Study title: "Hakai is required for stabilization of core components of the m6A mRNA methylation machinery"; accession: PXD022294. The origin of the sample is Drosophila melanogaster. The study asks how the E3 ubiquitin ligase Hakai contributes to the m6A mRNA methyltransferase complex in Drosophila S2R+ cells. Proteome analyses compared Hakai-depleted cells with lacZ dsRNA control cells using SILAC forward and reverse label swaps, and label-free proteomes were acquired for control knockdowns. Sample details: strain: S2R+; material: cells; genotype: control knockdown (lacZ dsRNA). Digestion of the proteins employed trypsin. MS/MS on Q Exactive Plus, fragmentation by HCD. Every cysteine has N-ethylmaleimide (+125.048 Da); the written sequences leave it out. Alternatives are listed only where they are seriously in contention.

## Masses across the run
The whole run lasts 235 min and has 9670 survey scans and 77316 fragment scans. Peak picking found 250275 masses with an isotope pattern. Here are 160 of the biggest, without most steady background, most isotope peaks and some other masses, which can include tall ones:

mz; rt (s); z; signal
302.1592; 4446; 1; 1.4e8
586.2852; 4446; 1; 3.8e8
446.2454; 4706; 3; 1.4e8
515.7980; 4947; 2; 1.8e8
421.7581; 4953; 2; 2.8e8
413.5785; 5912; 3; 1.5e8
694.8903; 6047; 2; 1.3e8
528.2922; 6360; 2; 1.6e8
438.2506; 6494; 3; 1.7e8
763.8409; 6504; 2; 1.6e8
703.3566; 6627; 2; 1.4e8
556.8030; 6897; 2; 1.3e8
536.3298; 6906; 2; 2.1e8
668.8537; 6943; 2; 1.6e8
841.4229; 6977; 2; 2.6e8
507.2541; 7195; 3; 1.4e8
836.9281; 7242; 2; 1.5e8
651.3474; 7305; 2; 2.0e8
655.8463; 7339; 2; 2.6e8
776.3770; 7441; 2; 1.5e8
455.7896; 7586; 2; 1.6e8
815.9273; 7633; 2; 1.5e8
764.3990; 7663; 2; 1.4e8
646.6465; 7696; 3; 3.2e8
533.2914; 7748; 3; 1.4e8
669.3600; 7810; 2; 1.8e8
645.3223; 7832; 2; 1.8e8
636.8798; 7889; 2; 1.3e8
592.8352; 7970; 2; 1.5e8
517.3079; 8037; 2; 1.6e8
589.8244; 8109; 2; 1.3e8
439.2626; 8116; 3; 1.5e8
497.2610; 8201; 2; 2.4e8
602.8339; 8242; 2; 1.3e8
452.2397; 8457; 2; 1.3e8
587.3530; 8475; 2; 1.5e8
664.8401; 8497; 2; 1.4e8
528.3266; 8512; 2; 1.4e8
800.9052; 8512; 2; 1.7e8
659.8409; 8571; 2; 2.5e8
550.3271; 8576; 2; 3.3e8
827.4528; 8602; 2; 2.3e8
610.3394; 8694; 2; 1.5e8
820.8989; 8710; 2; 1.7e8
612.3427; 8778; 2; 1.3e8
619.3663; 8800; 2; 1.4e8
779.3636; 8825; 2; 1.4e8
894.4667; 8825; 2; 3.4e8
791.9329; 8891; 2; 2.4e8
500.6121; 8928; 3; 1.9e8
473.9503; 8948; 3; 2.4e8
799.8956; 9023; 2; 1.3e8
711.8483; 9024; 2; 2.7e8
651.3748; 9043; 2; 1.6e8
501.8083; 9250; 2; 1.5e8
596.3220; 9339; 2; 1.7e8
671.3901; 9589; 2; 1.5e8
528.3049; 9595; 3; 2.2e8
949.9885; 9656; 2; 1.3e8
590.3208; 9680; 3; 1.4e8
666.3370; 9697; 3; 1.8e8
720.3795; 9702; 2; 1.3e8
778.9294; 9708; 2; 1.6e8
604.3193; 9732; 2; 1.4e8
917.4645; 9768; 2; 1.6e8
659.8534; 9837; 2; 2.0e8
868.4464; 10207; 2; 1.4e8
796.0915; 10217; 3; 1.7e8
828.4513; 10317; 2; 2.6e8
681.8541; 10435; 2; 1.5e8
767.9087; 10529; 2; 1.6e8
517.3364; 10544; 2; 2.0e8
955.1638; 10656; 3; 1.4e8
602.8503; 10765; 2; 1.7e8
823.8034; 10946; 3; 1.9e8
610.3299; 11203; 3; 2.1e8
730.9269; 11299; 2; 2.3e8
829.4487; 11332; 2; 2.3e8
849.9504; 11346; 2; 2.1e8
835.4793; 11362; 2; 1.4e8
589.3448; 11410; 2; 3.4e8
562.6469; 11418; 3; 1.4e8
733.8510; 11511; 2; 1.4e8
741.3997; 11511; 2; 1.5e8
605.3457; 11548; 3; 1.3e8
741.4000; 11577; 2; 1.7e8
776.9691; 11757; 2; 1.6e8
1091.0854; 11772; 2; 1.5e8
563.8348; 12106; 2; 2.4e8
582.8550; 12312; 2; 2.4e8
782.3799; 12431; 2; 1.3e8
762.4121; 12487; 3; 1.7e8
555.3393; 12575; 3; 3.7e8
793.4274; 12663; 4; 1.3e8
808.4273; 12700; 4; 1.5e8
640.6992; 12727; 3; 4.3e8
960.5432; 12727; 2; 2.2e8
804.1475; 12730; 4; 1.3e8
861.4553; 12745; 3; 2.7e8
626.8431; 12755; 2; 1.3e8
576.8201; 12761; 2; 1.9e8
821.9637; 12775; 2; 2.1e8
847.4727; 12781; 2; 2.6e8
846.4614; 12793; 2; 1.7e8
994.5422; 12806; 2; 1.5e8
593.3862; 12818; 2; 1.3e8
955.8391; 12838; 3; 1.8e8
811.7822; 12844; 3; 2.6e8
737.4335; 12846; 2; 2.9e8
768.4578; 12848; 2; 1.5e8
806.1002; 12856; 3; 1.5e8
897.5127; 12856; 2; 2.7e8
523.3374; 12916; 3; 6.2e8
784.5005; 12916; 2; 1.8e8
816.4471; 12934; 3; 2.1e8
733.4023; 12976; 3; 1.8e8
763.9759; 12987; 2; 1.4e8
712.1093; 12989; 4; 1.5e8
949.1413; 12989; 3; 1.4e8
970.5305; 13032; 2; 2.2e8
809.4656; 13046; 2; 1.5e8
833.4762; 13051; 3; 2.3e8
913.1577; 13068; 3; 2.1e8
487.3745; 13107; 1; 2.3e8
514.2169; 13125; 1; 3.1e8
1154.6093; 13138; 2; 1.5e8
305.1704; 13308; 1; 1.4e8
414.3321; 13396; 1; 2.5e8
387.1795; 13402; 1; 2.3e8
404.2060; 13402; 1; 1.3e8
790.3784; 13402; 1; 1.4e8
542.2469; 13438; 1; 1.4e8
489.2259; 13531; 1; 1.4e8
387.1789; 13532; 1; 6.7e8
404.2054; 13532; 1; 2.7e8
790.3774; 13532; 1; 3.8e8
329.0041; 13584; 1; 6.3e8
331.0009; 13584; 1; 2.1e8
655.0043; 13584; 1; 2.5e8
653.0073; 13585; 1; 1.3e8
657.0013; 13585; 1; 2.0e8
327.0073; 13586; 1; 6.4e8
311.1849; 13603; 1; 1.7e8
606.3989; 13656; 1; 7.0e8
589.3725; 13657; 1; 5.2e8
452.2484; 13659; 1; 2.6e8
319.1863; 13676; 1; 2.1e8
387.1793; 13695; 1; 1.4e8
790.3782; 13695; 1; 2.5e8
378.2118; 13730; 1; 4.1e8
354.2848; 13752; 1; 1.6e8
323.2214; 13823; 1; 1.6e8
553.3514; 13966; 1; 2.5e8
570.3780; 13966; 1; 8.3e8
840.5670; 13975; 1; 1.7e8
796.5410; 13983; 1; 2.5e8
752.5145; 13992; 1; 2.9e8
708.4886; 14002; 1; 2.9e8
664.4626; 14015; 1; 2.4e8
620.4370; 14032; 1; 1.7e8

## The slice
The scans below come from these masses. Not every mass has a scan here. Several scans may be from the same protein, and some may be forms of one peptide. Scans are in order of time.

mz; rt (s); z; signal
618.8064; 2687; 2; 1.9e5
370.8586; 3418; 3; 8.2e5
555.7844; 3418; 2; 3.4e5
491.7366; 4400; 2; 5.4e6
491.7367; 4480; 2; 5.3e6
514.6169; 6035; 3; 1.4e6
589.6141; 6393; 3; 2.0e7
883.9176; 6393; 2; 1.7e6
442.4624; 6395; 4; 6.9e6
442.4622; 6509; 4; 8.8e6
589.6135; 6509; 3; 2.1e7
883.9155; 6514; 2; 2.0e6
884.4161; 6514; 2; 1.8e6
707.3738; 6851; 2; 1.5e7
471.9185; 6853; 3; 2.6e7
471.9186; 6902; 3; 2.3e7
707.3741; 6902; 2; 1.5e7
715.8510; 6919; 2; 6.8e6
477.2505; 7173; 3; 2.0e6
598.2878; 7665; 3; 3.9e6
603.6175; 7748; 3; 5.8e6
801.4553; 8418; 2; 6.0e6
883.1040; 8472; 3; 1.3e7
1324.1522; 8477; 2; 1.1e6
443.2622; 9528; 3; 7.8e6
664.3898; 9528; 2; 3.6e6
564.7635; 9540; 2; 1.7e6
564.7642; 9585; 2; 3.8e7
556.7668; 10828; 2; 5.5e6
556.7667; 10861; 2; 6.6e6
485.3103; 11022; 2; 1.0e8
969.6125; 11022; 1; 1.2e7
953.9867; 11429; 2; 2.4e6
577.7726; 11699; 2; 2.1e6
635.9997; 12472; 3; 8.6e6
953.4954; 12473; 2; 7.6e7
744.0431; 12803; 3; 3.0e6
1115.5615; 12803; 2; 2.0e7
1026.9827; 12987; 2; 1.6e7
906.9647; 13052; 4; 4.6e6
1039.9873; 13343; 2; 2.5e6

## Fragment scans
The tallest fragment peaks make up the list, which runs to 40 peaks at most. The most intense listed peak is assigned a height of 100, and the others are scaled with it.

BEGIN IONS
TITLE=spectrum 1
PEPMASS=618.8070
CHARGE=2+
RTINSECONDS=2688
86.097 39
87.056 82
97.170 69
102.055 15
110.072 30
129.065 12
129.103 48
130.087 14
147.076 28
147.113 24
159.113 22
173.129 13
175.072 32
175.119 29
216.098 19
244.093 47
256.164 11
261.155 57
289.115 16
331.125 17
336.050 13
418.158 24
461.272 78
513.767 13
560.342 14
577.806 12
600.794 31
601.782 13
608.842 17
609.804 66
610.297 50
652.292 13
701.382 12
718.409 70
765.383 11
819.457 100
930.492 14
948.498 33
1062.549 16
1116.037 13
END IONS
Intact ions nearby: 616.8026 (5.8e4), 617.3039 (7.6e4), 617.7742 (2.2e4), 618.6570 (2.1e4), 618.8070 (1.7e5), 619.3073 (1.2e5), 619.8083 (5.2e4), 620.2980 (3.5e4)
Leading candidate: SSNQ(deam)TTGVSINK (prob. 0.98)
Marked peaks: y1 (147.113) | y2 (261.155) | y4 (461.272) | y5 (560.342) | y7 (718.409) | y8 (819.457) | y9 (948.498) | y10 (1062.549) | b2 (175.072) | b3 (289.115) | b4 (418.158) | y1-H2O (129.103) | y1-NH3 (130.087) | y7-NH3 (701.382) | y9-H2O (930.492) | a2 (147.076) | precursor-H2O++ (609.804) | precursor-NH3++ (610.297) | internal NQ(deam)-CO (216.098) | internal NQ(deam) (244.093) | internal SNQ(deam) (331.125) | imm(L/I) (86.097) | imm(N) (87.056)

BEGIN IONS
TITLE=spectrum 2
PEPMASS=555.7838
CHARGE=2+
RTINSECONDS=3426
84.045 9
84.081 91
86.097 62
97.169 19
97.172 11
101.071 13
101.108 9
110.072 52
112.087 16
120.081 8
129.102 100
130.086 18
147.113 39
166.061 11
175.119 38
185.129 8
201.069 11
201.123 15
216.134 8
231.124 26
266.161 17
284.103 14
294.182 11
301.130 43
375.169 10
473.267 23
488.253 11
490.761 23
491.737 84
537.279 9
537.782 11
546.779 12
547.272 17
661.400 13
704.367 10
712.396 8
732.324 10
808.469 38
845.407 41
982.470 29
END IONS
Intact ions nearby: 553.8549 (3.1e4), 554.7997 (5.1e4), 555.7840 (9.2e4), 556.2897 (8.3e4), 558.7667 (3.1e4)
Leading candidate: KHLEDICK (prob. 0.99)
Marked peaks: y1 (147.113) | y2 (375.169) | y3 (488.253) | y5 (732.324) | y6 (845.407) | y7 (982.470) | y7++ (491.737) | b2 (266.161) | y1-H2O (129.102) | y1-NH3 (130.086) | a1 (101.108) | precursor-H2O++ (546.779) | precursor-NH3++ (547.272) | imm(E-H2O) (84.045) | imm(K-NH3) (84.081) | imm(L/I) (86.097) | imm(H) (110.072)

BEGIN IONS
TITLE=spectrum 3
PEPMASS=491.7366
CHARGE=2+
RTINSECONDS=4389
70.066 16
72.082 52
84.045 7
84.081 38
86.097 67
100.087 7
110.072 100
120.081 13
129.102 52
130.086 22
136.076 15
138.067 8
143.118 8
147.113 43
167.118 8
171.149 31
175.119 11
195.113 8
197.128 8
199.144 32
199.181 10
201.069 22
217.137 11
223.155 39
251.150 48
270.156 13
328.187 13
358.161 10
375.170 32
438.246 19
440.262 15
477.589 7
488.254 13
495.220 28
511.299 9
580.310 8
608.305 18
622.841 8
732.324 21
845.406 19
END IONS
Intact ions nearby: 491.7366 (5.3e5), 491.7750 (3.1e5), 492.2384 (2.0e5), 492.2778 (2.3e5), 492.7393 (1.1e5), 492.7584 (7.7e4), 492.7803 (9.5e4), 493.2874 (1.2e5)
Compared with scan 2, this peptide measures about 128.09 Da lighter. Recurring here: that scan's y1, y2, y3, y5 and y6.
Leading candidate: HLEDICK (prob. 0.99)
Marked peaks: y1 (147.113) | y2 (375.170) | y3 (488.254) | y5 (732.324) | y6 (845.406) | b2 (251.150) | b4 (495.220) | b5 (608.305) | y1-H2O (129.102) | y1-NH3 (130.086) | a2 (223.155) | a5 (580.310) | internal LED (358.161) | imm(E-H2O) (84.045) | imm(K-NH3) (84.081) | imm(L/I) (86.097) | imm(H) (110.072)

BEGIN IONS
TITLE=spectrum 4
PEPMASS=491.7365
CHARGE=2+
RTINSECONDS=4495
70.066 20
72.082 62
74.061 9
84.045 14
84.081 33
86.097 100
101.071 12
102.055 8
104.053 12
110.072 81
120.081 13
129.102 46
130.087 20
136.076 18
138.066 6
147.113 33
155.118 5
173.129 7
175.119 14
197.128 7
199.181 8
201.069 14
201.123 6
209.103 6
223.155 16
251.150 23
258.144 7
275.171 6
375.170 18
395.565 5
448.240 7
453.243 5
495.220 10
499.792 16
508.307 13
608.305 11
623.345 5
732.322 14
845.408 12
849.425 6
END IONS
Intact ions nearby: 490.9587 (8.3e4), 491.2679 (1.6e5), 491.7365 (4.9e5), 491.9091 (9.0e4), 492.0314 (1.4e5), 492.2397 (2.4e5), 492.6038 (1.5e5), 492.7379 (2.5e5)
The same precursor as scan 3, but 2 min later. Recurring here: scan 3's b2, b4, b5, y1, y2, y5 and y6.
Leading candidate: HLEDICK (prob. 0.99)
Marked peaks: y1 (147.113) | y2 (375.170) | y5 (732.322) | y6 (845.408) | b2 (251.150) | b4 (495.220) | b5 (608.305) | y1-H2O (129.102) | y1-NH3 (130.087) | a2 (223.155) | imm(E-H2O) (84.045) | imm(K-NH3) (84.081) | imm(L/I) (86.097) | imm(E) (102.055) | imm(H) (110.072)

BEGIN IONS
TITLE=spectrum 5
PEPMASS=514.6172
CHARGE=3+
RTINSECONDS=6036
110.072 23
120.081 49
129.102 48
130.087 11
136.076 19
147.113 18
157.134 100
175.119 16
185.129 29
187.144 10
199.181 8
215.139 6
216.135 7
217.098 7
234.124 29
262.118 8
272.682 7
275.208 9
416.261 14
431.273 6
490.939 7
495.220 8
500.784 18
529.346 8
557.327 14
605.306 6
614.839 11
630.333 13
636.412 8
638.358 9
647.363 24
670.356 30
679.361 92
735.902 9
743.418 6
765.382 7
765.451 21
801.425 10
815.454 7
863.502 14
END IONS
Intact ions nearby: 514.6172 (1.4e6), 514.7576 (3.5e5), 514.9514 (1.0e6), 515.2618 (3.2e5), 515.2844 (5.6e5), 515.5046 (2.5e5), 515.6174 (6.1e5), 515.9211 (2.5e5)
Leading candidate: AIEDIHGLM(ox)ALSKK (prob. 0.99)
Marked peaks: y1 (147.113) | y2 (275.208) | y8 (863.502) | y9++ (500.784) | y10++ (557.327) | y11++ (614.839) | y12++ (679.361) | y13++ (735.902) | y13+++ (490.939) | b2 (185.129) | y1-H2O (129.102) | y1-NH3 (130.087) | y12-CH4SO++ (647.363) | y12-H2O++ (670.356) | a2 (157.134) | internal SK (216.135) | internal EDIH (495.220) | imm(H) (110.072)

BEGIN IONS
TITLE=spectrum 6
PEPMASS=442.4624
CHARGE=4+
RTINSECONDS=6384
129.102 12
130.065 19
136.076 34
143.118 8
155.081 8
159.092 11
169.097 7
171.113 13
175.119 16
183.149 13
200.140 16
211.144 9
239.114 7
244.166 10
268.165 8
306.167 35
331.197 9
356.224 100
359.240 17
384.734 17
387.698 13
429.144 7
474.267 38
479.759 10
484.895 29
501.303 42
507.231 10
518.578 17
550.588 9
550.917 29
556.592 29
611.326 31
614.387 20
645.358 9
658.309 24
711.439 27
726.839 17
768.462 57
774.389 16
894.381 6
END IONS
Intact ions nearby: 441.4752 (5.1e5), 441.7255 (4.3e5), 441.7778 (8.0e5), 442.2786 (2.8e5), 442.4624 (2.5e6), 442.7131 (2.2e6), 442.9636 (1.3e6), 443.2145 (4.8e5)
Leading candidate: VNTHCEALYHDIAR (prob. 0.99)
Marked peaks: y1 (175.119) | y3 (359.240) | y4 (474.267) | y5 (611.326) | y5++ (306.167) | y6 (774.389) | y6++ (387.698) | y8++ (479.759) | y10++ (658.309) | y11++ (726.839) | y11+++ (484.895) | y12+++ (518.578) | y13+++ (556.592) | internal TH (239.114) | internal CEA (429.144) | imm(Y) (136.076)

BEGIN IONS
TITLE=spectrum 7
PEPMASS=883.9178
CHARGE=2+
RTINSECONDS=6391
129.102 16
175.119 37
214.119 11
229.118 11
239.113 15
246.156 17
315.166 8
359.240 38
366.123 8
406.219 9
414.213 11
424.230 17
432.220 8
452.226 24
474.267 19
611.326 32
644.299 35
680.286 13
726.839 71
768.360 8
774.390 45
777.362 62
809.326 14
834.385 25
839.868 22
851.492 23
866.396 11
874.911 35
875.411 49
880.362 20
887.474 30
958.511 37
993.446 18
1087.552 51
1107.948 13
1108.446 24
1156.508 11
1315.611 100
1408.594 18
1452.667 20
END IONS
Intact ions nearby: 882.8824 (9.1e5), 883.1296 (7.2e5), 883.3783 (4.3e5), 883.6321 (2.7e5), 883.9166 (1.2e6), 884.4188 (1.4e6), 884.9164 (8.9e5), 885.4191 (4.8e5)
The same neutral mass as scan 6, at another charge and at about the same time. Recurring here: scan 6's y1, y3, y4, y5, y6 and y11++.
Leading candidate: VNTHCEALYHDIAR (prob. 0.99)
Marked peaks: y1 (175.119) | y2 (246.156) | y3 (359.240) | y4 (474.267) | y5 (611.326) | y6 (774.390) | y7 (887.474) | y8 (958.511) | y9 (1087.552) | y10 (1315.611) | y11 (1452.667) | y11++ (726.839) | y12++ (777.362) | y13++ (834.385) | b2 (214.119) | b3 (315.166) | b4 (452.226) | b5 (680.286) | b6 (809.326) | b7 (880.362) | b8 (993.446) | b9 (1156.508) | b11 (1408.594) | y12-H2O++ (768.360) | a4 (424.230) | precursor-H2O++ (874.911) | precursor-NH3++ (875.411) | internal DI (229.118) | internal TH (239.113) | internal HC (366.123) | internal LYH (414.213)

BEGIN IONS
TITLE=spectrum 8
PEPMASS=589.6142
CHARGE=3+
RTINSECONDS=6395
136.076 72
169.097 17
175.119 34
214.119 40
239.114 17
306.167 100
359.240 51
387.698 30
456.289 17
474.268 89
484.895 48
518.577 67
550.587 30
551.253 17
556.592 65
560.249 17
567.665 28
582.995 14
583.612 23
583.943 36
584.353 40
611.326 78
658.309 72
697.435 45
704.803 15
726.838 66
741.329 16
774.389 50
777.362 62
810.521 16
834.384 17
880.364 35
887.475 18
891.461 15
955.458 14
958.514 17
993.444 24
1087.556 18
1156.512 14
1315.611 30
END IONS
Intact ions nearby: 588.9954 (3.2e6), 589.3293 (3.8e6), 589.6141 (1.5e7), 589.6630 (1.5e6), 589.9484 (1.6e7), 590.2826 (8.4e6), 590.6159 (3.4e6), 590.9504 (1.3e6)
The same neutral mass as scan 6, at another charge and at about the same time. Shared peaks include scan 6's y5++, y6, y6++, y10++, y11++, y11+++, y12+++ and y13+++.
Leading candidate: VNTHCEALYHDIAR (prob. 0.99)
Marked peaks: y1 (175.119) | y3 (359.240) | y4 (474.268) | y5 (611.326) | y5++ (306.167) | y6 (774.389) | y6++ (387.698) | y7 (887.475) | y8 (958.514) | y9 (1087.556) | y10 (1315.611) | y10++ (658.309) | y11++ (726.838) | y11+++ (484.895) | y12++ (777.362) | y12+++ (518.577) | y13++ (834.384) | y13+++ (556.592) | b2 (214.119) | b7 (880.364) | b8 (993.444) | b9 (1156.512) | b11++ (704.803) | precursor-H2O+++ (583.612) | precursor-NH3+++ (583.943) | internal TH (239.114) | imm(Y) (136.076)
Looks chimeric with: RIVSQLLTLM(ox)DGM(ox)KK (3+), giving b5 (584.353) | b6 (697.435) | y6 (741.329) | b7 (810.521) | y8 (955.458)

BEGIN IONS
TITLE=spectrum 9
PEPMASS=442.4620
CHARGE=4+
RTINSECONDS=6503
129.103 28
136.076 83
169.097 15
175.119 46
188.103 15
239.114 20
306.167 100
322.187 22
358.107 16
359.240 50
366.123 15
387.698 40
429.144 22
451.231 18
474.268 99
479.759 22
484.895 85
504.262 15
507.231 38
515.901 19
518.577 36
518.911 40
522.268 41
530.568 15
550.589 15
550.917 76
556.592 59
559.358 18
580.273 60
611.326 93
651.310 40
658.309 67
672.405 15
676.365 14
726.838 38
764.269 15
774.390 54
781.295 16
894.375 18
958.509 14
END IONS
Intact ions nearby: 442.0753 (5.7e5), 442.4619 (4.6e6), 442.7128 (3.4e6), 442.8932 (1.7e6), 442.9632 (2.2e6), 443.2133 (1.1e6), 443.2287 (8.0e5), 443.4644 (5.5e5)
The same precursor as scan 6, but 2 min later. Shared peaks include scan 6's y6, y6++, y8++, y10++, y11++, y11+++, y12+++ and y13+++.
Leading candidate: VNTHCEALYHDIAR (prob. 0.99)
Marked peaks: y1 (175.119) | y3 (359.240) | y4 (474.268) | y5 (611.326) | y5++ (306.167) | y6 (774.390) | y6++ (387.698) | y8 (958.509) | y8++ (479.759) | y10++ (658.309) | y11++ (726.838) | y11+++ (484.895) | y12+++ (518.577) | y13+++ (556.592) | internal TH (239.114) | internal CE (358.107) | internal HC (366.123) | internal CEA (429.144) | imm(Y) (136.076) | y12+++ iso1 (518.911)
Looks chimeric with: FKTGELAEEFR (3+), giving y2 (322.187) | y3 (451.231) | y4 (580.273) | y5 (651.310) | b6 (676.365)

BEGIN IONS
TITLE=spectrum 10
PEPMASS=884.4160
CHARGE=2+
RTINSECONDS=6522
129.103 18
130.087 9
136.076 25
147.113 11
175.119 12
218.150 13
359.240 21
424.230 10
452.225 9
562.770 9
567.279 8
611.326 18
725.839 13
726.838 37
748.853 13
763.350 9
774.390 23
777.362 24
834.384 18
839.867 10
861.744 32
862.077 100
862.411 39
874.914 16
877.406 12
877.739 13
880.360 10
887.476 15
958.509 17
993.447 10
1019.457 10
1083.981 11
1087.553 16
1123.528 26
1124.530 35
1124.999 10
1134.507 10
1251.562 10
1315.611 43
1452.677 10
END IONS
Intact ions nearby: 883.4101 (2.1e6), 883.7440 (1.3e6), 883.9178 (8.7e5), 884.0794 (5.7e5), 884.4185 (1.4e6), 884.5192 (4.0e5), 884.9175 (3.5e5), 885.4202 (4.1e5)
Leading candidate: VNTHCEALYHDIAR as its M+1 isotope (prob. 0.99)
Marked peaks: y1 (175.119) | y3 (359.240) | y5 (611.326) | y6 (774.390) | y7 (887.476) | y8 (958.509) | y9 (1087.553) | y10 (1315.611) | y11 (1452.677) | y11++ (726.838) | y12++ (777.362) | y13++ (834.384) | b4 (452.225) | b7 (880.360) | b8 (993.447) | a4 (424.230) | precursor-H2O++ (874.914) | imm(Y) (136.076)

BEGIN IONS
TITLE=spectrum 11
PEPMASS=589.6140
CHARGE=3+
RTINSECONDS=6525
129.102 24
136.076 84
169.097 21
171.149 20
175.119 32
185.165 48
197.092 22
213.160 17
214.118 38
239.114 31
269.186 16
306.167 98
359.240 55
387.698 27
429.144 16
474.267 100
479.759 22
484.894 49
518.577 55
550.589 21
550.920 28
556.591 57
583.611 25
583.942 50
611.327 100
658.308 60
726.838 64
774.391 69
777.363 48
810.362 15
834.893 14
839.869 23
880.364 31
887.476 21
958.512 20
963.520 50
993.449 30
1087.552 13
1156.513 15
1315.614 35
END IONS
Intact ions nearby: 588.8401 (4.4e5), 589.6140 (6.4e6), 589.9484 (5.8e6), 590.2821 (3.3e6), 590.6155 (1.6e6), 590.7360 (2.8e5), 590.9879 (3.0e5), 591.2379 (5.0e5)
Same neutral mass as scan 6, at another charge, but 2 min later. The peaks in common include that scan's y6, y6++, y8++, y10++, y11++, y11+++, y12+++ and y13+++.
Leading candidate: VNTHCEALYHDIAR (prob. 0.99)
Marked peaks: y1 (175.119) | y3 (359.240) | y4 (474.267) | y5 (611.327) | y5++ (306.167) | y6 (774.391) | y6++ (387.698) | y7 (887.476) | y8 (958.512) | y8++ (479.759) | y9 (1087.552) | y10 (1315.614) | y10++ (658.308) | y11++ (726.838) | y11+++ (484.894) | y12++ (777.363) | y12+++ (518.577) | y13+++ (556.591) | b2 (214.118) | b7 (880.364) | b8 (993.449) | b9 (1156.513) | b2-NH3 (197.092) | precursor-H2O+++ (583.611) | precursor-NH3+++ (583.942) | internal TH (239.114) | internal CEA (429.144) | imm(Y) (136.076)

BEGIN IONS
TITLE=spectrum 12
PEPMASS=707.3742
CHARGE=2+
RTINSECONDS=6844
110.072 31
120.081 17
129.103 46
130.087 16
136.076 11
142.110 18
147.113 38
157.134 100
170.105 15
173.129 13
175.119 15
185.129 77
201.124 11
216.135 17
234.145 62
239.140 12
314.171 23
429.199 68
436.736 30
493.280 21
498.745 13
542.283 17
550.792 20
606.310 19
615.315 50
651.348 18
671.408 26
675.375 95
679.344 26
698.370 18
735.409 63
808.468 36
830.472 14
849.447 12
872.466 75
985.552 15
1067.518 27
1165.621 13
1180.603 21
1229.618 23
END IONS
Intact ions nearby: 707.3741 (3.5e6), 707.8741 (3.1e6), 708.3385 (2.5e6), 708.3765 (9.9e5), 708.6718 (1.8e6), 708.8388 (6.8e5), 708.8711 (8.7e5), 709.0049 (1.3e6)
Relative to scan 5, the neutral mass is about 128.10 Da lighter. Recurring here: scan 5's b2 and y1. Shifted by that mass, divided by the ion's charge: that scan's y8 to 735.409 (y7 here), y9++ to 436.736 (y8++ here), y10++ to 493.280 (y9++ here), y11++ to 550.792 (y10++ here), y12++ to 615.315 (y11++ here).
Leading candidate: AIEDIHGLM(ox)ALSK (prob. 0.99)
Marked peaks: y1 (147.113) | y2 (234.145) | y7 (735.409) | y8 (872.466) | y8++ (436.736) | y9 (985.552) | y9++ (493.280) | y10++ (550.792) | y11 (1229.618) | y11++ (615.315) | b2 (185.129) | b3 (314.171) | b4 (429.199) | b5 (542.283) | b6 (679.344) | b8 (849.447) | b9++ (498.745) | b10 (1067.518) | b11 (1180.603) | y1-H2O (129.103) | y1-NH3 (130.087) | y2-H2O (216.135) | y7-CH4SO (671.408) | y8-CH4SO (808.468) | y11-CH4SO (1165.621) | y11-H2O++ (606.310) | a2 (157.134) | a6 (651.348) | precursor-CH4SO++ (675.375) | precursor-H2O++ (698.370) | internal LS-CO (173.129) | internal LS (201.124) | imm(H) (110.072)

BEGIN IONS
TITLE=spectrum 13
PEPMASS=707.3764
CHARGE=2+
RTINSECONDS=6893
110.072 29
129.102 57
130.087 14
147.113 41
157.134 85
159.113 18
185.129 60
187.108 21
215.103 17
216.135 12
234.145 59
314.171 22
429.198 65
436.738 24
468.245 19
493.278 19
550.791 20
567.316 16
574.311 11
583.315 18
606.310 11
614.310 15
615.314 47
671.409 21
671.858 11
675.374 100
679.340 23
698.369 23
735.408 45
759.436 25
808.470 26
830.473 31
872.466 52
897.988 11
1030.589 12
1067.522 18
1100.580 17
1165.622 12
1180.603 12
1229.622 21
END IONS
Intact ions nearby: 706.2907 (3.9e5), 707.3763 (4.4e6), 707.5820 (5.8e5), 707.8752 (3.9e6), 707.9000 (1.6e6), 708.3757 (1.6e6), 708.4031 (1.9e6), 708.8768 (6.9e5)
Same precursor as scan 12. Shared peaks include that scan's y2, y7, y8, y8++, y9++, y10++, y11 and y11++.
Leading candidate: AIEDIHGLM(ox)ALSK (prob. 0.99)
Marked peaks: y1 (147.113) | y2 (234.145) | y7 (735.408) | y8 (872.466) | y8++ (436.738) | y9++ (493.278) | y10 (1100.580) | y10++ (550.791) | y11 (1229.622) | y11++ (615.314) | y12++ (671.858) | b2 (185.129) | b3 (314.171) | b4 (429.198) | b6 (679.340) | b10 (1067.522) | b11 (1180.603) | y1-H2O (129.102) | y1-NH3 (130.087) | y2-H2O (216.135) | y7-CH4SO (671.409) | y8-CH4SO (808.470) | y11-CH4SO (1165.622) | y11-CH4SO++ (583.315) | y11-H2O++ (606.310) | a2 (157.134) | precursor-CH4SO++ (675.374) | precursor-H2O++ (698.369) | imm(H) (110.072)

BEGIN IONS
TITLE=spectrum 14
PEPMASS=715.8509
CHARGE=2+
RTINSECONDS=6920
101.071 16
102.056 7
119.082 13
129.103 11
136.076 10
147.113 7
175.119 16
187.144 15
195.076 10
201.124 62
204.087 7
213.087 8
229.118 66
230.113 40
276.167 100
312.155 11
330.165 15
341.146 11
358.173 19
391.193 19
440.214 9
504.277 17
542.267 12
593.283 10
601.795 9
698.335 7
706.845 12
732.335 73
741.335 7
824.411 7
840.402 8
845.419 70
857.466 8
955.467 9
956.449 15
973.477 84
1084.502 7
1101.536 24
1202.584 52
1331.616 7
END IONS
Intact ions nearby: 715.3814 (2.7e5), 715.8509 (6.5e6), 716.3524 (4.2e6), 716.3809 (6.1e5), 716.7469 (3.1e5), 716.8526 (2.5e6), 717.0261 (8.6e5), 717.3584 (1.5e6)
Leading candidate: VETQQLCLDTR (prob. 0.99)
Marked peaks: y1 (175.119) | y2 (276.167) | y3 (391.193) | y4 (504.277) | y5 (732.335) | y6 (845.419) | y7 (973.477) | y8 (1101.536) | y9 (1202.584) | y9++ (601.795) | y10 (1331.616) | b2 (229.118) | b3 (330.165) | y7-H2O (955.467) | y7-NH3 (956.449) | y8-NH3 (1084.502) | y8-H2O++ (542.267) | y9-NH3++ (593.283) | b3-H2O (312.155) | b4-H2O (440.214) | a2 (201.124) | precursor-H2O++ (706.845) | internal TQ (230.113) | internal TQQ (358.173) | imm(Q) (101.071) | imm(E) (102.056)

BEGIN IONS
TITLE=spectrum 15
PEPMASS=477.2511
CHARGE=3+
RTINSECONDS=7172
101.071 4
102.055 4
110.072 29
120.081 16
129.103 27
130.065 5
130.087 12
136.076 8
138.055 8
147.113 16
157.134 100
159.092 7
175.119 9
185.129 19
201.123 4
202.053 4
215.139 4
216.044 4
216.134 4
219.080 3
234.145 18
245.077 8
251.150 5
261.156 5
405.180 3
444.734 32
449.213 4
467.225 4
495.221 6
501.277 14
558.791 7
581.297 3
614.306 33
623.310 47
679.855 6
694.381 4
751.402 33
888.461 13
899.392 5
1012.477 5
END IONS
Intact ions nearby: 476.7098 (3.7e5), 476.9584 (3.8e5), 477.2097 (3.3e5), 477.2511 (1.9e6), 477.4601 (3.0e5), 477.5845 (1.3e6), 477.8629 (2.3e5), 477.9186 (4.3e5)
Against scan 13, the neutral mass is about 15.99 Da heavier. Shared peaks include that scan's b2, y1 and y2. Moved by the same mass, divided by the ion's charge: scan 13's y7 to 751.402, y8 to 888.461, y8++ to 444.734, y9++ to 501.277, y10++ to 558.791.
Leading candidate: AIEDIHGLM(diox)ALSK (prob. 0.90)
Marked peaks: y1 (147.113) | y2 (234.145) | y5 (581.297) | y6 (694.381) | y7 (751.402) | y8 (888.461) | y8++ (444.734) | y9++ (501.277) | y10++ (558.791) | y11++ (623.310) | y12++ (679.855) | b2 (185.129) | b9 (1012.477) | y1-H2O (129.103) | y1-NH3 (130.087) | y2-H2O (216.134) | y4-NH3++ (201.123) | y11-H2O++ (614.306) | a2 (157.134) | internal ED (245.077) | internal IH (251.150) | internal GLM(diox)A (405.180) | internal EDIH (495.221) | imm(E) (102.055) | imm(H) (110.072)

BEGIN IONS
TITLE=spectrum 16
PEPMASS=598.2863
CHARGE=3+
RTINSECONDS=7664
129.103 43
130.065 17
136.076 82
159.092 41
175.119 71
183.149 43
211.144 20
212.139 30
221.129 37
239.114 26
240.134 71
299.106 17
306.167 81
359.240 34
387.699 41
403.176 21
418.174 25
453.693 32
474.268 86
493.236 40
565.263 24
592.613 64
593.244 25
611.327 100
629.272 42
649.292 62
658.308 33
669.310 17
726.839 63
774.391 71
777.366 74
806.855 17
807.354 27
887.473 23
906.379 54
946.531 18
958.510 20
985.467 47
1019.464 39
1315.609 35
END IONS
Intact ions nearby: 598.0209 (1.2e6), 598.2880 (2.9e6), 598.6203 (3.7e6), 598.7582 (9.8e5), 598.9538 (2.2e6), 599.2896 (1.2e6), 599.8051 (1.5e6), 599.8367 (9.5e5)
Relative to scan 7, this peptide measures about 26.02 Da heavier. Shared peaks include scan 7's y4, y5, y6, y7, y8, y10, y11++ and y12++. Shifted by that mass: that scan's b2 to 240.134, b7 to 906.379, b8 to 1019.464.
Leading candidate: (+26)-VNTHCEALYHDIAR (prob. 0.55); or none of these (prob. 0.45)
Marked peaks: y1 (175.119) | y3 (359.240) | y4 (474.268) | y5 (611.327) | y5++ (306.167) | y6 (774.391) | y6++ (387.699) | y7 (887.473) | y8 (958.510) | y10 (1315.609) | y10++ (658.308) | y11++ (726.839) | y12++ (777.366) | b2 (240.134) | b6++ (418.174) | b7 (906.379) | b7++ (453.693) | b8 (1019.464) | a2 (212.139) | precursor-NH3+++ (592.613) | internal TH (239.114) | imm(Y) (136.076)

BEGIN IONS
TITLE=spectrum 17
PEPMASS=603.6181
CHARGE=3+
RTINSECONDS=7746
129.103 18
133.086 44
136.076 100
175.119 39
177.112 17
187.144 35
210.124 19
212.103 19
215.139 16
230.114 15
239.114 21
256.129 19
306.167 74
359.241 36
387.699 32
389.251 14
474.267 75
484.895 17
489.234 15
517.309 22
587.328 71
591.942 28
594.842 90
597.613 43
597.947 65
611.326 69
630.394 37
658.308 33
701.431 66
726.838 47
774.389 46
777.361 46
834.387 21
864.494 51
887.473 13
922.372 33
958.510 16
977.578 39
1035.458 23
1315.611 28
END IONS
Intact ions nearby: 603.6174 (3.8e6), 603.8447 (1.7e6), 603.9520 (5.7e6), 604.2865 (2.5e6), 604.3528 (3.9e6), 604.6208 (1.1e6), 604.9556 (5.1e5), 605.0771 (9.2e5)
Compared with scan 7, the neutral mass is about 42.01 Da heavier. The peaks in common include that scan's y5, y6, y7, y8, y10, y11++, y12++ and y13++. Moved by the same mass: that scan's b2 to 256.129, b7 to 922.372, b8 to 1035.458.
Leading candidate: (ac)-VNTHCEALYHDIAR (prob. 0.70); or none of these (prob. 0.30)
Marked peaks: y1 (175.119) | y3 (359.241) | y4 (474.267) | y5 (611.326) | y5++ (306.167) | y6 (774.389) | y6++ (387.699) | y7 (887.473) | y8 (958.510) | y10 (1315.611) | y10++ (658.308) | y11++ (726.838) | y11+++ (484.895) | y12++ (777.361) | y13++ (834.387) | b2 (256.129) | b7 (922.372) | b8 (1035.458) | precursor-H2O+++ (597.613) | precursor-NH3+++ (597.947) | internal TH (239.114) | imm(Y) (136.076)

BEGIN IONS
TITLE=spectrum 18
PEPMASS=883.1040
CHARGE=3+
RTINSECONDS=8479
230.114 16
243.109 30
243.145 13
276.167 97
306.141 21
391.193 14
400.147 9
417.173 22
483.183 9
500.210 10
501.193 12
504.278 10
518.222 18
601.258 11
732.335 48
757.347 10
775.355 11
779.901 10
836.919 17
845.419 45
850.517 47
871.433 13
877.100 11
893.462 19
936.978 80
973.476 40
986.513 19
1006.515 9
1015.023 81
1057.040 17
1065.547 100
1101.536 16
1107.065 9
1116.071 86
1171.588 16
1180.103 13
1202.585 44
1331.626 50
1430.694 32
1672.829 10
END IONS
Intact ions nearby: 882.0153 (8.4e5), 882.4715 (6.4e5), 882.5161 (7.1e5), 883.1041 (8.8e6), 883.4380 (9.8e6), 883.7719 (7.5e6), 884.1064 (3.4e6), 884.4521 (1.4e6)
Relative to scan 14, this peptide measures about 1216.60 Da heavier. The peaks in common include scan 14's y3, y4, y5, y6, y7, y8, y9 and y10.
Leading candidate: SSNQTTGVSINKVETQQLCLDTR (prob. 0.99)
Marked peaks: y2 (276.167) | y3 (391.193) | y4 (504.278) | y5 (732.335) | y6 (845.419) | y7 (973.476) | y8 (1101.536) | y9 (1202.585) | y10 (1331.626) | y11 (1430.694) | y12++ (779.901) | y13 (1672.829) | y13++ (836.919) | y14++ (893.462) | y15++ (936.978) | y16++ (986.513) | y17++ (1015.023) | y18++ (1065.547) | y19++ (1116.071) | y20++ (1180.103) | b4 (417.173) | b5 (518.222) | b8 (775.355) | y17-NH3++ (1006.515) | y18-NH3++ (1057.040) | y19-H2O++ (1107.065) | y20-NH3++ (1171.588) | b4-NH3 (400.147) | b5-H2O (500.210) | b5-NH3 (501.193) | b6-H2O (601.258) | b8-H2O (757.347) | precursor-H2O+++ (877.100) | internal QT (230.114) | internal NQ (243.109) | internal NK (243.145)

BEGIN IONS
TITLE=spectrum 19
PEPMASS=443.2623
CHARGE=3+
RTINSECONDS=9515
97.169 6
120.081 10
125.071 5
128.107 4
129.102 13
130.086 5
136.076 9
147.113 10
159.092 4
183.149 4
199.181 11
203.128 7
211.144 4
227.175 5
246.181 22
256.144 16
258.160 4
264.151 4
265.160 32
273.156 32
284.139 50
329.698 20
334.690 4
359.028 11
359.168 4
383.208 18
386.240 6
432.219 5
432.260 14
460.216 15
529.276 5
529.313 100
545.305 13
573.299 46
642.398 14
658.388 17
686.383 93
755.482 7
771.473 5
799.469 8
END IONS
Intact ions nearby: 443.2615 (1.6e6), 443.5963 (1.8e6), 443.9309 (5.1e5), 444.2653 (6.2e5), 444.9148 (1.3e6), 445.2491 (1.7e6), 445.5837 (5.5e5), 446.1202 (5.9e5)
Leading candidate: SDRTILLPWVK (prob. 0.99)
Marked peaks: y1 (147.113) | y2 (246.181) | y3 (432.260) | y4 (529.313) | y4++ (265.160) | y5 (642.398) | y6 (755.482) | b3 (359.168) | b4 (460.216) | b5 (573.299) | b6 (686.383) | b7 (799.469) | y1-H2O (129.102) | y1-NH3 (130.086) | b6-H2O++ (334.690) | a4 (432.219) | a5 (545.305) | a6 (658.388) | a7 (771.473) | internal LP-CO (183.149) | internal IL-CO (199.181) | internal LP (211.144) | internal IL (227.175) | internal PW-CO (256.144) | internal PW (284.139) | internal PWV (383.208) | imm(W) (159.092)

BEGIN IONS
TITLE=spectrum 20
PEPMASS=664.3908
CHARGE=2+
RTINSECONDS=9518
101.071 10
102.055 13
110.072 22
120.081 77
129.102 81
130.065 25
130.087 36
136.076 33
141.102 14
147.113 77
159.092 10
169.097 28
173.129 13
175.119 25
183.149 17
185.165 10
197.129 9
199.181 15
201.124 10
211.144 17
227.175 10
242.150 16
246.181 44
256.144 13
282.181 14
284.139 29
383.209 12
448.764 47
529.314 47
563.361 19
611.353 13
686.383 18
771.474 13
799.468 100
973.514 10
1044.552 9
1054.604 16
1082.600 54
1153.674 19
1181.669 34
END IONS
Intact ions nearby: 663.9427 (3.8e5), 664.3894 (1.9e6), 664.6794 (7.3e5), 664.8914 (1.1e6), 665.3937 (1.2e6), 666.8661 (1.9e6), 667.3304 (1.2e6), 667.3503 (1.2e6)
Same neutral mass as scan 19, in a different charge state and at about the same time. The peaks in common include that scan's b6, b7, y1, y2 and y4.
Leading candidate: SDRTILLPWVK (prob. 0.99)
Marked peaks: y1 (147.113) | y2 (246.181) | y4 (529.314) | y9++ (563.361) | b6 (686.383) | b7 (799.468) | b8++ (448.764) | b9 (1082.600) | b10 (1181.669) | y1-H2O (129.102) | y1-NH3 (130.087) | a7 (771.474) | a9 (1054.604) | a10 (1153.674) | internal LP-CO (183.149) | internal IL-CO (199.181) | internal LP (211.144) | internal IL (227.175) | internal PW-CO (256.144) | internal PW (284.139) | internal PWV (383.209) | imm(W) (159.092)

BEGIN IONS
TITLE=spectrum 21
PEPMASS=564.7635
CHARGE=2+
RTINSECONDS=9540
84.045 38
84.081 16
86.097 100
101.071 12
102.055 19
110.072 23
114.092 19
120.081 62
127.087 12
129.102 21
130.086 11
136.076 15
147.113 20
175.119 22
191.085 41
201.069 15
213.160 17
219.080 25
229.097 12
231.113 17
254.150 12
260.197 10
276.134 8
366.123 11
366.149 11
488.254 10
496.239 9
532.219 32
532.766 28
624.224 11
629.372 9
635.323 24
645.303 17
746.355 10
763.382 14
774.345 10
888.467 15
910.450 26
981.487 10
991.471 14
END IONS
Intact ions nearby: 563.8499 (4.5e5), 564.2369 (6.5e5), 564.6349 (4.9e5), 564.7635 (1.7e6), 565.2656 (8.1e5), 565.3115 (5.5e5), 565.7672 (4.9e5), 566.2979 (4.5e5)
Leading candidate: M(ox)AFQFCLK (prob. 0.99)
Marked peaks: y1 (147.113) | y2 (260.197) | y3 (488.254) | y4 (635.323) | y5 (763.382) | y6 (910.450) | y7 (981.487) | b2 (219.080) | b3 (366.149) | y1-H2O (129.102) | y1-NH3 (130.086) | y5-NH3 (746.355) | b2-H2O (201.069) | a2 (191.085) | precursor-CH4SO++ (532.766) | internal FQ (276.134) | imm(Q-NH3) (84.045) | imm(K-NH3) (84.081) | imm(L/I) (86.097) | imm(Q) (101.071) | imm(F) (120.081)

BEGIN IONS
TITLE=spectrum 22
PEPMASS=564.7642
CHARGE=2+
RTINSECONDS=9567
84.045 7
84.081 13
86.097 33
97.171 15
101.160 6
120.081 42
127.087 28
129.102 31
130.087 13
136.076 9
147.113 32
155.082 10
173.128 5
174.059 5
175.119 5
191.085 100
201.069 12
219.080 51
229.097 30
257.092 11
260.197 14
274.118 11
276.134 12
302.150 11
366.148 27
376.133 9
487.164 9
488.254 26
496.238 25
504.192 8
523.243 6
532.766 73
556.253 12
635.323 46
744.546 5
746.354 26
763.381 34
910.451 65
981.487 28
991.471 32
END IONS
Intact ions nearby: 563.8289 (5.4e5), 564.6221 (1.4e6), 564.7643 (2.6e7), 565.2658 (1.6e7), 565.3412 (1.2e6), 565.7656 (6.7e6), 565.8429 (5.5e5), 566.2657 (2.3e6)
The same precursor as scan 21 and at about the same time. Recurring here: that scan's b3, y1, y2, y3, y4, y5, y6 and y7.
Leading candidate: M(ox)AFQFCLK (prob. 0.99)
Marked peaks: y1 (147.113) | y2 (260.197) | y3 (488.254) | y4 (635.323) | y5 (763.381) | y6 (910.451) | y7 (981.487) | b2 (219.080) | b3 (366.148) | y1-H2O (129.102) | y1-NH3 (130.087) | y5-NH3 (746.354) | b2-CH4SO (155.082) | b2-H2O (201.069) | b3-CH4SO (302.150) | a2 (191.085) | precursor-CH4SO++ (532.766) | precursor-NH3++ (556.253) | internal FQ (276.134) | internal FC (376.133) | internal QFC (504.192) | imm(Q-NH3) (84.045) | imm(K-NH3) (84.081) | imm(L/I) (86.097) | imm(F) (120.081)

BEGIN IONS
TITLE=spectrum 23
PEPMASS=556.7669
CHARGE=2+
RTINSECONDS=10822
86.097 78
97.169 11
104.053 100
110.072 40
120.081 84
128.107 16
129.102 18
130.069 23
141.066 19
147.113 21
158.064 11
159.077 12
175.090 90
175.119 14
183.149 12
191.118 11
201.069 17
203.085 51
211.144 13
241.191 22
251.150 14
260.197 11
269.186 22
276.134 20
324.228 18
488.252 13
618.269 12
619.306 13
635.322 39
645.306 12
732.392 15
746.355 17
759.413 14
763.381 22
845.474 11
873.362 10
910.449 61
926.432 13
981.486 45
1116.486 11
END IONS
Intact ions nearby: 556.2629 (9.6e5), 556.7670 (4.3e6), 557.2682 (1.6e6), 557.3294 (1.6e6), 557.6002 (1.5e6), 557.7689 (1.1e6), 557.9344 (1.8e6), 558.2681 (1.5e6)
Relative to scan 21, this peptide measures about 15.99 Da lighter. Shared peaks include that scan's y1, y2, y3, y4, y5, y6 and y7. Shifted by that mass: scan 21's b2 to 203.085.
Leading candidate: MAFQFCLK (prob. 0.99)
Marked peaks: y1 (147.113) | y2 (260.197) | y3 (488.252) | y4 (635.322) | y5 (763.381) | y6 (910.449) | y7 (981.486) | b2 (203.085) | y1-H2O (129.102) | y5-NH3 (746.355) | a2 (175.090) | internal FQ (276.134) | imm(L/I) (86.097) | imm(M) (104.053) | imm(F) (120.081)

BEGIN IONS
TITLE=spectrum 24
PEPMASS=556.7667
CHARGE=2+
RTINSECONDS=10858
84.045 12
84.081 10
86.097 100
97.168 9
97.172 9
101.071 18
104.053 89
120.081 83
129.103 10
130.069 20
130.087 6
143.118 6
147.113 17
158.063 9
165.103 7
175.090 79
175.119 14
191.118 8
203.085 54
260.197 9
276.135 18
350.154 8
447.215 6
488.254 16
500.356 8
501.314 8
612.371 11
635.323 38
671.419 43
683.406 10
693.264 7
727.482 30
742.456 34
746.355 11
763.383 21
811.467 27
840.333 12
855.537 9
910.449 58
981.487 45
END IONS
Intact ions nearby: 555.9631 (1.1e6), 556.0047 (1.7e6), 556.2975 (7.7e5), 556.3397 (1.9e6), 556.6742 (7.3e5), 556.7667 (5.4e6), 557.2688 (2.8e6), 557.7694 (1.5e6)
Same precursor as scan 23. Shared peaks include that scan's b2, y1, y2, y3, y4, y5, y6 and y7.
Leading candidate: MAFQFCLK (prob. 0.99)
Marked peaks: y1 (147.113) | y2 (260.197) | y3 (488.254) | y4 (635.323) | y5 (763.383) | y6 (910.449) | y7 (981.487) | b2 (203.085) | b3 (350.154) | y1-H2O (129.103) | y1-NH3 (130.087) | y5-NH3 (746.355) | y6-NH3++ (447.215) | a2 (175.090) | internal FQ (276.135) | imm(Q-NH3) (84.045) | imm(K-NH3) (84.081) | imm(L/I) (86.097) | imm(Q) (101.071) | imm(M) (104.053) | imm(F) (120.081)

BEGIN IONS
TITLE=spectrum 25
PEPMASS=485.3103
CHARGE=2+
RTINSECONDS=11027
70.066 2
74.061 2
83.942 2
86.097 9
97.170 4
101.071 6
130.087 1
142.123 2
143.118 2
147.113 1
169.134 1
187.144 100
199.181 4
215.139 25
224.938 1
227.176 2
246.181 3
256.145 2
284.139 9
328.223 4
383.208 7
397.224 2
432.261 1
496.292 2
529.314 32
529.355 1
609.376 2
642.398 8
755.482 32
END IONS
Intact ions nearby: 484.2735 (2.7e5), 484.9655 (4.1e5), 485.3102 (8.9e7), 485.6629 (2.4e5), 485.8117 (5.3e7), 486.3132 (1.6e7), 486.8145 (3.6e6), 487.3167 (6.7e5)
Relative to scan 19, this peptide measures about 358.16 Da lighter. The peaks in common include scan 19's y1, y2, y3, y4, y5 and y6. Moved by the same mass: that scan's b5 to 215.139 (b2 here), b6 to 328.223 (b3 here).
Leading candidate: TILLPWVK (prob. 0.99)
Marked peaks: y1 (147.113) | y2 (246.181) | y3 (432.261) | y4 (529.314) | y5 (642.398) | y6 (755.482) | b2 (215.139) | b3 (328.223) | y1-NH3 (130.087) | a1 (74.061) | a2 (187.144) | internal IL-CO (199.181) | internal IL (227.176) | internal PW-CO (256.145) | internal PW (284.139) | internal PWV (383.208) | internal LPW (397.224) | internal LPWV (496.292) | imm(P) (70.066) | imm(L/I) (86.097)

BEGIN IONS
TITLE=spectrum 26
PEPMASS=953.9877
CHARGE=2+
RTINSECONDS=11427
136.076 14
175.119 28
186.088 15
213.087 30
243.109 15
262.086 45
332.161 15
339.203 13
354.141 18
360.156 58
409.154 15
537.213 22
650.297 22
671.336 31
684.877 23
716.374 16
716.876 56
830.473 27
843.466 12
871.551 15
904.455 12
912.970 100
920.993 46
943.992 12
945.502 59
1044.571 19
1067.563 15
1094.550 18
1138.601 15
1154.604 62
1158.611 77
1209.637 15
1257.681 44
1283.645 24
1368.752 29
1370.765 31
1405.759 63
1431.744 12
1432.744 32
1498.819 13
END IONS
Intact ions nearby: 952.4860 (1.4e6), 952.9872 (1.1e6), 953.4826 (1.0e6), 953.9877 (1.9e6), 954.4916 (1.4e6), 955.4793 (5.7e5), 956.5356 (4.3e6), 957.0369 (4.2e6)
Leading candidate: NM(ox)FQLVNVN(deam)SLENVIR (prob. 0.95)
Marked peaks: y1 (175.119) | y7 (830.473) | y8 (945.502) | y9 (1044.571) | y10 (1158.611) | y11 (1257.681) | y12 (1370.765) | y13 (1498.819) | b2 (262.086) | b3 (409.154) | b4 (537.213) | b5 (650.297)

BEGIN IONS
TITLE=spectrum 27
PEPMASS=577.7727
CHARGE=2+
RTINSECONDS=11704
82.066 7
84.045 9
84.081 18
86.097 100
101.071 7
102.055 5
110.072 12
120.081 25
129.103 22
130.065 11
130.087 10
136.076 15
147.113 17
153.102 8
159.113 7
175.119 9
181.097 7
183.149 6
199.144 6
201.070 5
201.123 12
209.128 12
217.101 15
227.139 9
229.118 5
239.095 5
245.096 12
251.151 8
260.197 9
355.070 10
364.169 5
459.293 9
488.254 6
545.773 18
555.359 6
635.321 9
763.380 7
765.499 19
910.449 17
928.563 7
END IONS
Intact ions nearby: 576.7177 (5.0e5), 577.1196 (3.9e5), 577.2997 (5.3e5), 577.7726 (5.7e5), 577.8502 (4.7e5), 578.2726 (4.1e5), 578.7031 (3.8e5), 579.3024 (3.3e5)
Relative to scan 22, this peptide measures about 26.02 Da heavier. Shared peaks include that scan's y1, y2, y3, y4, y5 and y6. Shifted by that mass: that scan's b2 to 245.096.
Leading candidate: (+26)-M(ox)AFQFCLK (prob. 0.85); or none of these (prob. 0.15)
Marked peaks: y1 (147.113) | y2 (260.197) | y3 (488.254) | y4 (635.321) | y5 (763.380) | y6 (910.449) | b2 (245.096) | y1-H2O (129.103) | y1-NH3 (130.087) | b2-CH4SO (181.097) | a2 (217.101) | a3 (364.169) | precursor-CH4SO++ (545.773) | imm(Q-NH3) (84.045) | imm(K-NH3) (84.081) | imm(L/I) (86.097) | imm(Q) (101.071) | imm(F) (120.081)

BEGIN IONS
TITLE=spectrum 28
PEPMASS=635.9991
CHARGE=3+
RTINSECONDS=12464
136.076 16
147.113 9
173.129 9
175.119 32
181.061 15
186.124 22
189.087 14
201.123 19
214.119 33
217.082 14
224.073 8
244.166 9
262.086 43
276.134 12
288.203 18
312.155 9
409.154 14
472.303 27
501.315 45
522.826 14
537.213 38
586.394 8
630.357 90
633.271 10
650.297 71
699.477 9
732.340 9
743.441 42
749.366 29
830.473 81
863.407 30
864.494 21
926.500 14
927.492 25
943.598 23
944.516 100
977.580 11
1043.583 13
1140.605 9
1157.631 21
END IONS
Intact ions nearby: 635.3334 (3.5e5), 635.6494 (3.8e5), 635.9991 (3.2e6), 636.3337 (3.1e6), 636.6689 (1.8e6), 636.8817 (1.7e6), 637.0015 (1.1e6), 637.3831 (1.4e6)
Against scan 26, this peptide measures about 0.99 Da lighter. The peaks in common include scan 26's b2, b3, b4, b5, y1 and y7. Shifted by that mass: scan 26's y8 to 944.516, y9 to 1043.583, y10 to 1157.631.
Leading candidate: NM(ox)FQLVNVNSLENVIR (prob. 0.99)
Marked peaks: y1 (175.119) | y2 (288.203) | y4 (501.315) | y5 (630.357) | y6 (743.441) | y7 (830.473) | y8 (944.516) | y9 (1043.583) | y10 (1157.631) | b2 (262.086) | b3 (409.154) | b4 (537.213) | b5 (650.297) | b6 (749.366) | b7 (863.407) | y8-H2O (926.500) | y8-NH3 (927.492) | y10-NH3 (1140.605) | b5-NH3 (633.271) | b6-NH3 (732.340) | internal SL-CO (173.129) | internal VN-CO (186.124) | internal SL (201.123) | internal VN (214.119) | internal FQ (276.134)

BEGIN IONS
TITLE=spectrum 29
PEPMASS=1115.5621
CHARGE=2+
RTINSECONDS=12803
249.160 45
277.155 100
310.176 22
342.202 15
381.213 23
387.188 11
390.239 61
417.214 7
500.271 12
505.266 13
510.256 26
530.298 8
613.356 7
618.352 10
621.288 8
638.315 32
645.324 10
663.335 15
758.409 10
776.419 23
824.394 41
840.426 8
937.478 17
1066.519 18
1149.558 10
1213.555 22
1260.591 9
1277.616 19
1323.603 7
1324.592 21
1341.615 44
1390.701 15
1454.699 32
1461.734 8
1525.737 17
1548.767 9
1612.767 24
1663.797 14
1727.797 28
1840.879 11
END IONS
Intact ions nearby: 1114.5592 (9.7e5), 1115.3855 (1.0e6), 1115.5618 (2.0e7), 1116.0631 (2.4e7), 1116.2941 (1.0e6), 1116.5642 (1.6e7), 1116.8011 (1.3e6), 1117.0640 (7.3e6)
Leading candidate: LYLLDSAIQM(ox)ELWQEAYK (prob. 0.99)
Marked peaks: y2 (310.176) | y3 (381.213) | y4 (510.256) | y5 (638.315) | y6 (824.394) | y7 (937.478) | y8 (1066.519) | y9 (1213.555) | y10 (1341.615) | y11 (1454.699) | y12 (1525.737) | y13 (1612.767) | y14 (1727.797) | y15 (1840.879) | b2 (277.155) | b3 (390.239) | b5 (618.352) | b7 (776.419) | y5-NH3 (621.288) | y9-CH4SO (1149.558) | y10-CH4SO (1277.616) | y10-H2O (1323.603) | y10-NH3 (1324.592) | y11-CH4SO (1390.701) | y12-CH4SO (1461.734) | y13-CH4SO (1548.767) | y14-CH4SO (1663.797) | b7-H2O (758.409) | a2 (249.160) | internal LLD (342.202) | internal LDSA (387.188) | internal YLLD (505.266)

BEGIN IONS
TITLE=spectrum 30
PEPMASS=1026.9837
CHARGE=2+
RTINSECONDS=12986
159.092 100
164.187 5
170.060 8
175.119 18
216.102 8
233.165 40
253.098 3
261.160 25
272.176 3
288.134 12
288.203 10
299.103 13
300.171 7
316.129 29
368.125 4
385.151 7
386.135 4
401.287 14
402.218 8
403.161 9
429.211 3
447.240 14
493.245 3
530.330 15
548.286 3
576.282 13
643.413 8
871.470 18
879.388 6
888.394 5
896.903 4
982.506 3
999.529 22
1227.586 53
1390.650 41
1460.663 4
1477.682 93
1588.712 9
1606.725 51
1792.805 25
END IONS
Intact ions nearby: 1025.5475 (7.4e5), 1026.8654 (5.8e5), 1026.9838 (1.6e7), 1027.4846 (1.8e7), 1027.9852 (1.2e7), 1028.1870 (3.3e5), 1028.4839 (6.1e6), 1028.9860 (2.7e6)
Leading candidate: FLWESYCQCLELLR (prob. 0.99)
Marked peaks: y1 (175.119) | y2 (288.203) | y3 (401.287) | y4 (530.330) | y5 (643.413) | y6 (871.470) | y7 (999.529) | y8 (1227.586) | y9 (1390.650) | y10 (1477.682) | y11 (1606.725) | y12 (1792.805) | y12++ (896.903) | b2 (261.160) | b3 (447.240) | b4 (576.282) | y7-NH3 (982.506) | y10-NH3 (1460.663) | y11-H2O (1588.712) | y12-NH3++ (888.394) | a2 (233.165) | a4 (548.286) | internal LW-CO (272.176) | internal WE-CO (288.134) | internal LW (300.171) | internal WE (316.129) | internal WES-H2O (385.151) | internal WES (403.161) | internal LWE (429.211) | imm(W) (159.092)

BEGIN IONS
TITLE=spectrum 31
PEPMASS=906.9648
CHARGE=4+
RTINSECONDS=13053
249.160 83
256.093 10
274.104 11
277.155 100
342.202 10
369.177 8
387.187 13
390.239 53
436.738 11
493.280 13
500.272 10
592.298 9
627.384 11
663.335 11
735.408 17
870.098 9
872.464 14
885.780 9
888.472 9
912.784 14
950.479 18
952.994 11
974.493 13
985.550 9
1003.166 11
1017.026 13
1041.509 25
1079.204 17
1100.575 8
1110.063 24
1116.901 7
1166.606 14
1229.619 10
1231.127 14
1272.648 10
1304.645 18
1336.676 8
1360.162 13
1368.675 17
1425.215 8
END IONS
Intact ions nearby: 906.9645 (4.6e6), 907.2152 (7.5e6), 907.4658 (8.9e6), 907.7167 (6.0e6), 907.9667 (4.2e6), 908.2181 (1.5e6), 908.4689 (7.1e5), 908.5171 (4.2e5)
Relative to scan 13, the neutral mass is about 2211.09 Da heavier. Recurring here: scan 13's y7, y8, y8++, y9++, y10 and y11.
Leading candidate: LYLLDSAIQM(ox)ELWQEAYKAIEDIHGLM(ox)ALSK (prob. 0.99)
Marked peaks: y7 (735.408) | y8 (872.464) | y8++ (436.738) | y9 (985.550) | y9++ (493.280) | y10 (1100.575) | y11 (1229.619) | y16++ (888.472) | y17++ (952.994) | y18++ (1017.026) | y19++ (1110.063) | y20++ (1166.606) | y21++ (1231.127) | y22++ (1304.645) | y22+++ (870.098) | y23++ (1368.675) | y23+++ (912.784) | y24++ (1425.215) | y24+++ (950.479) | y26+++ (1003.166) | y27+++ (1041.509) | y28+++ (1079.204) | y29+++ (1116.901) | b2 (277.155) | b3 (390.239) | y22-CH4SO++ (1272.648) | y23-CH4SO++ (1336.676) | y23-NH3++ (1360.162) | a2 (249.160) | internal DSA-H2O (256.093) | internal DSA (274.104) | internal LLD (342.202) | internal LDSA (387.187)

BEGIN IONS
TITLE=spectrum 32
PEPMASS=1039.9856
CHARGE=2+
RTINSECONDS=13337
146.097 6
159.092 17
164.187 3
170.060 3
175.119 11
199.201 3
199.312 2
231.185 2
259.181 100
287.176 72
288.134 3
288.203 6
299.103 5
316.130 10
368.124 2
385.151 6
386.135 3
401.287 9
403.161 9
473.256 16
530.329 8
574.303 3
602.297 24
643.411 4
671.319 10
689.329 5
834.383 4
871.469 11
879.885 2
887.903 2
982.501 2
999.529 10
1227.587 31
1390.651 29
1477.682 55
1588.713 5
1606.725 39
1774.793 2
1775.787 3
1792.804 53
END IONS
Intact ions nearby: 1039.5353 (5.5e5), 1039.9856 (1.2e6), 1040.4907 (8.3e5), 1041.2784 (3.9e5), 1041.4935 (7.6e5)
Compared with scan 30, the neutral mass is about 26.00 Da heavier. The peaks in common include that scan's y5, y6, y7, y8, y9, y10, y11 and y12. Shifted by that mass: scan 30's b3 to 473.256, b4 to 602.297.
Leading candidate: (+26)-FLWESYCQCLELLR (prob. 0.80); or none of these (prob. 0.20)
Marked peaks: y1 (175.119) | y2 (288.203) | y3 (401.287) | y4 (530.329) | y5 (643.411) | y6 (871.469) | y7 (999.529) | y8 (1227.587) | y9 (1390.651) | y10 (1477.682) | y11 (1606.725) | y12 (1792.804) | b2 (287.176) | b3 (473.256) | b4 (602.297) | b5 (689.329) | y7-NH3 (982.501) | y11-H2O (1588.713) | y12-H2O (1774.793) | y12-NH3 (1775.787) | y12-H2O++ (887.903) | b5-H2O (671.319) | b6-H2O (834.383) | a1 (146.097) | a2 (259.181) | a4 (574.303) | internal WE-CO (288.134) | internal WE (316.130) | internal WES-H2O (385.151) | internal WES (403.161) | imm(W) (159.092)

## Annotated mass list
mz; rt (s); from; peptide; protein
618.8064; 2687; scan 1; SSNQ(deam)TTGVSINK; eIF3a
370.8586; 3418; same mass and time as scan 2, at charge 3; KHLEDICK; eIF3a
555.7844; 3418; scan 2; KHLEDICK; eIF3a
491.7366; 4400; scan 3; HLEDICK; eIF3a
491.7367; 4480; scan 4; HLEDICK; eIF3a
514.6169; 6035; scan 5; AIEDIHGLM(ox)ALSKK; eIF3a
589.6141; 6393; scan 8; VNTHCEALYHDIAR; eIF3a
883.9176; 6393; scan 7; VNTHCEALYHDIAR; eIF3a
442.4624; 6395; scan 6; VNTHCEALYHDIAR; eIF3a
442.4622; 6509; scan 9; VNTHCEALYHDIAR; eIF3a
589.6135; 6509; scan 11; VNTHCEALYHDIAR; eIF3a
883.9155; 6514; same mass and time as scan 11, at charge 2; VNTHCEALYHDIAR; eIF3a
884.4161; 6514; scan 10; VNTHCEALYHDIAR as its M+1 isotope; eIF3a
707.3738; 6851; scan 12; AIEDIHGLM(ox)ALSK; eIF3a
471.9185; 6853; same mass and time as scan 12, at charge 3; AIEDIHGLM(ox)ALSK; eIF3a
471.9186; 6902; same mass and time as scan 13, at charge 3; AIEDIHGLM(ox)ALSK; eIF3a
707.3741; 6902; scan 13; AIEDIHGLM(ox)ALSK; eIF3a
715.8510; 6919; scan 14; VETQQLCLDTR; eIF3a
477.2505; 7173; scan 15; AIEDIHGLM(diox)ALSK; eIF3a
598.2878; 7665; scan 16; (+26)-VNTHCEALYHDIAR (uncertain); eIF3a, if the peptide is right
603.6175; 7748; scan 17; (ac)-VNTHCEALYHDIAR (uncertain); eIF3a, if the peptide is right
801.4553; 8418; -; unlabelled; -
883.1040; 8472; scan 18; SSNQTTGVSINKVETQQLCLDTR; eIF3a
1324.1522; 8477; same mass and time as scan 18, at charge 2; SSNQTTGVSINKVETQQLCLDTR; eIF3a
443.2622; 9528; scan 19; SDRTILLPWVK; eIF3a
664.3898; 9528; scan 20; SDRTILLPWVK; eIF3a
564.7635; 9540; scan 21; M(ox)AFQFCLK; eIF3a
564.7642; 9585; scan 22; M(ox)AFQFCLK; eIF3a
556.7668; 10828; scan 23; MAFQFCLK; eIF3a
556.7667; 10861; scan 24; MAFQFCLK; eIF3a
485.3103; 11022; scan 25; TILLPWVK; eIF3a
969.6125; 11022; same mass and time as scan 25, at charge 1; TILLPWVK; eIF3a
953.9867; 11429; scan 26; NM(ox)FQLVNVN(deam)SLENVIR; eIF3a
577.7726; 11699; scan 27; (+26)-M(ox)AFQFCLK; eIF3a
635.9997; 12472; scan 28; NM(ox)FQLVNVNSLENVIR; eIF3a
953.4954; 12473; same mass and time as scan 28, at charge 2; NM(ox)FQLVNVNSLENVIR; eIF3a
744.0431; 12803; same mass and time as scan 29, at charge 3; LYLLDSAIQM(ox)ELWQEAYK; eIF3a
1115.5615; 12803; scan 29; LYLLDSAIQM(ox)ELWQEAYK; eIF3a
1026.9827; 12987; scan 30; FLWESYCQCLELLR; eIF3a
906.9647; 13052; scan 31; LYLLDSAIQM(ox)ELWQEAYKAIEDIHGLM(ox)ALSK; eIF3a
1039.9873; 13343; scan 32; (+26)-FLWESYCQCLELLR (uncertain); eIF3a, if the peptide is right

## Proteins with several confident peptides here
- Scans 1, 2, 3, 4, 5, 6, 7, 8, 9, 10, 11, 12, 13, 14, 15, 18, 19, 20, 21, 22, 23, 24, 25, 26, 27, 28, 29, 30 and 31: 15 peptides of Eukaryotic translation initiation factor 3 subunit A (eIF3a, Q9VN25). These scans cover residues 78-93, 145-191 and 207-269 of its 1140 residues. Scans 16, 17 and 32 may belong here too.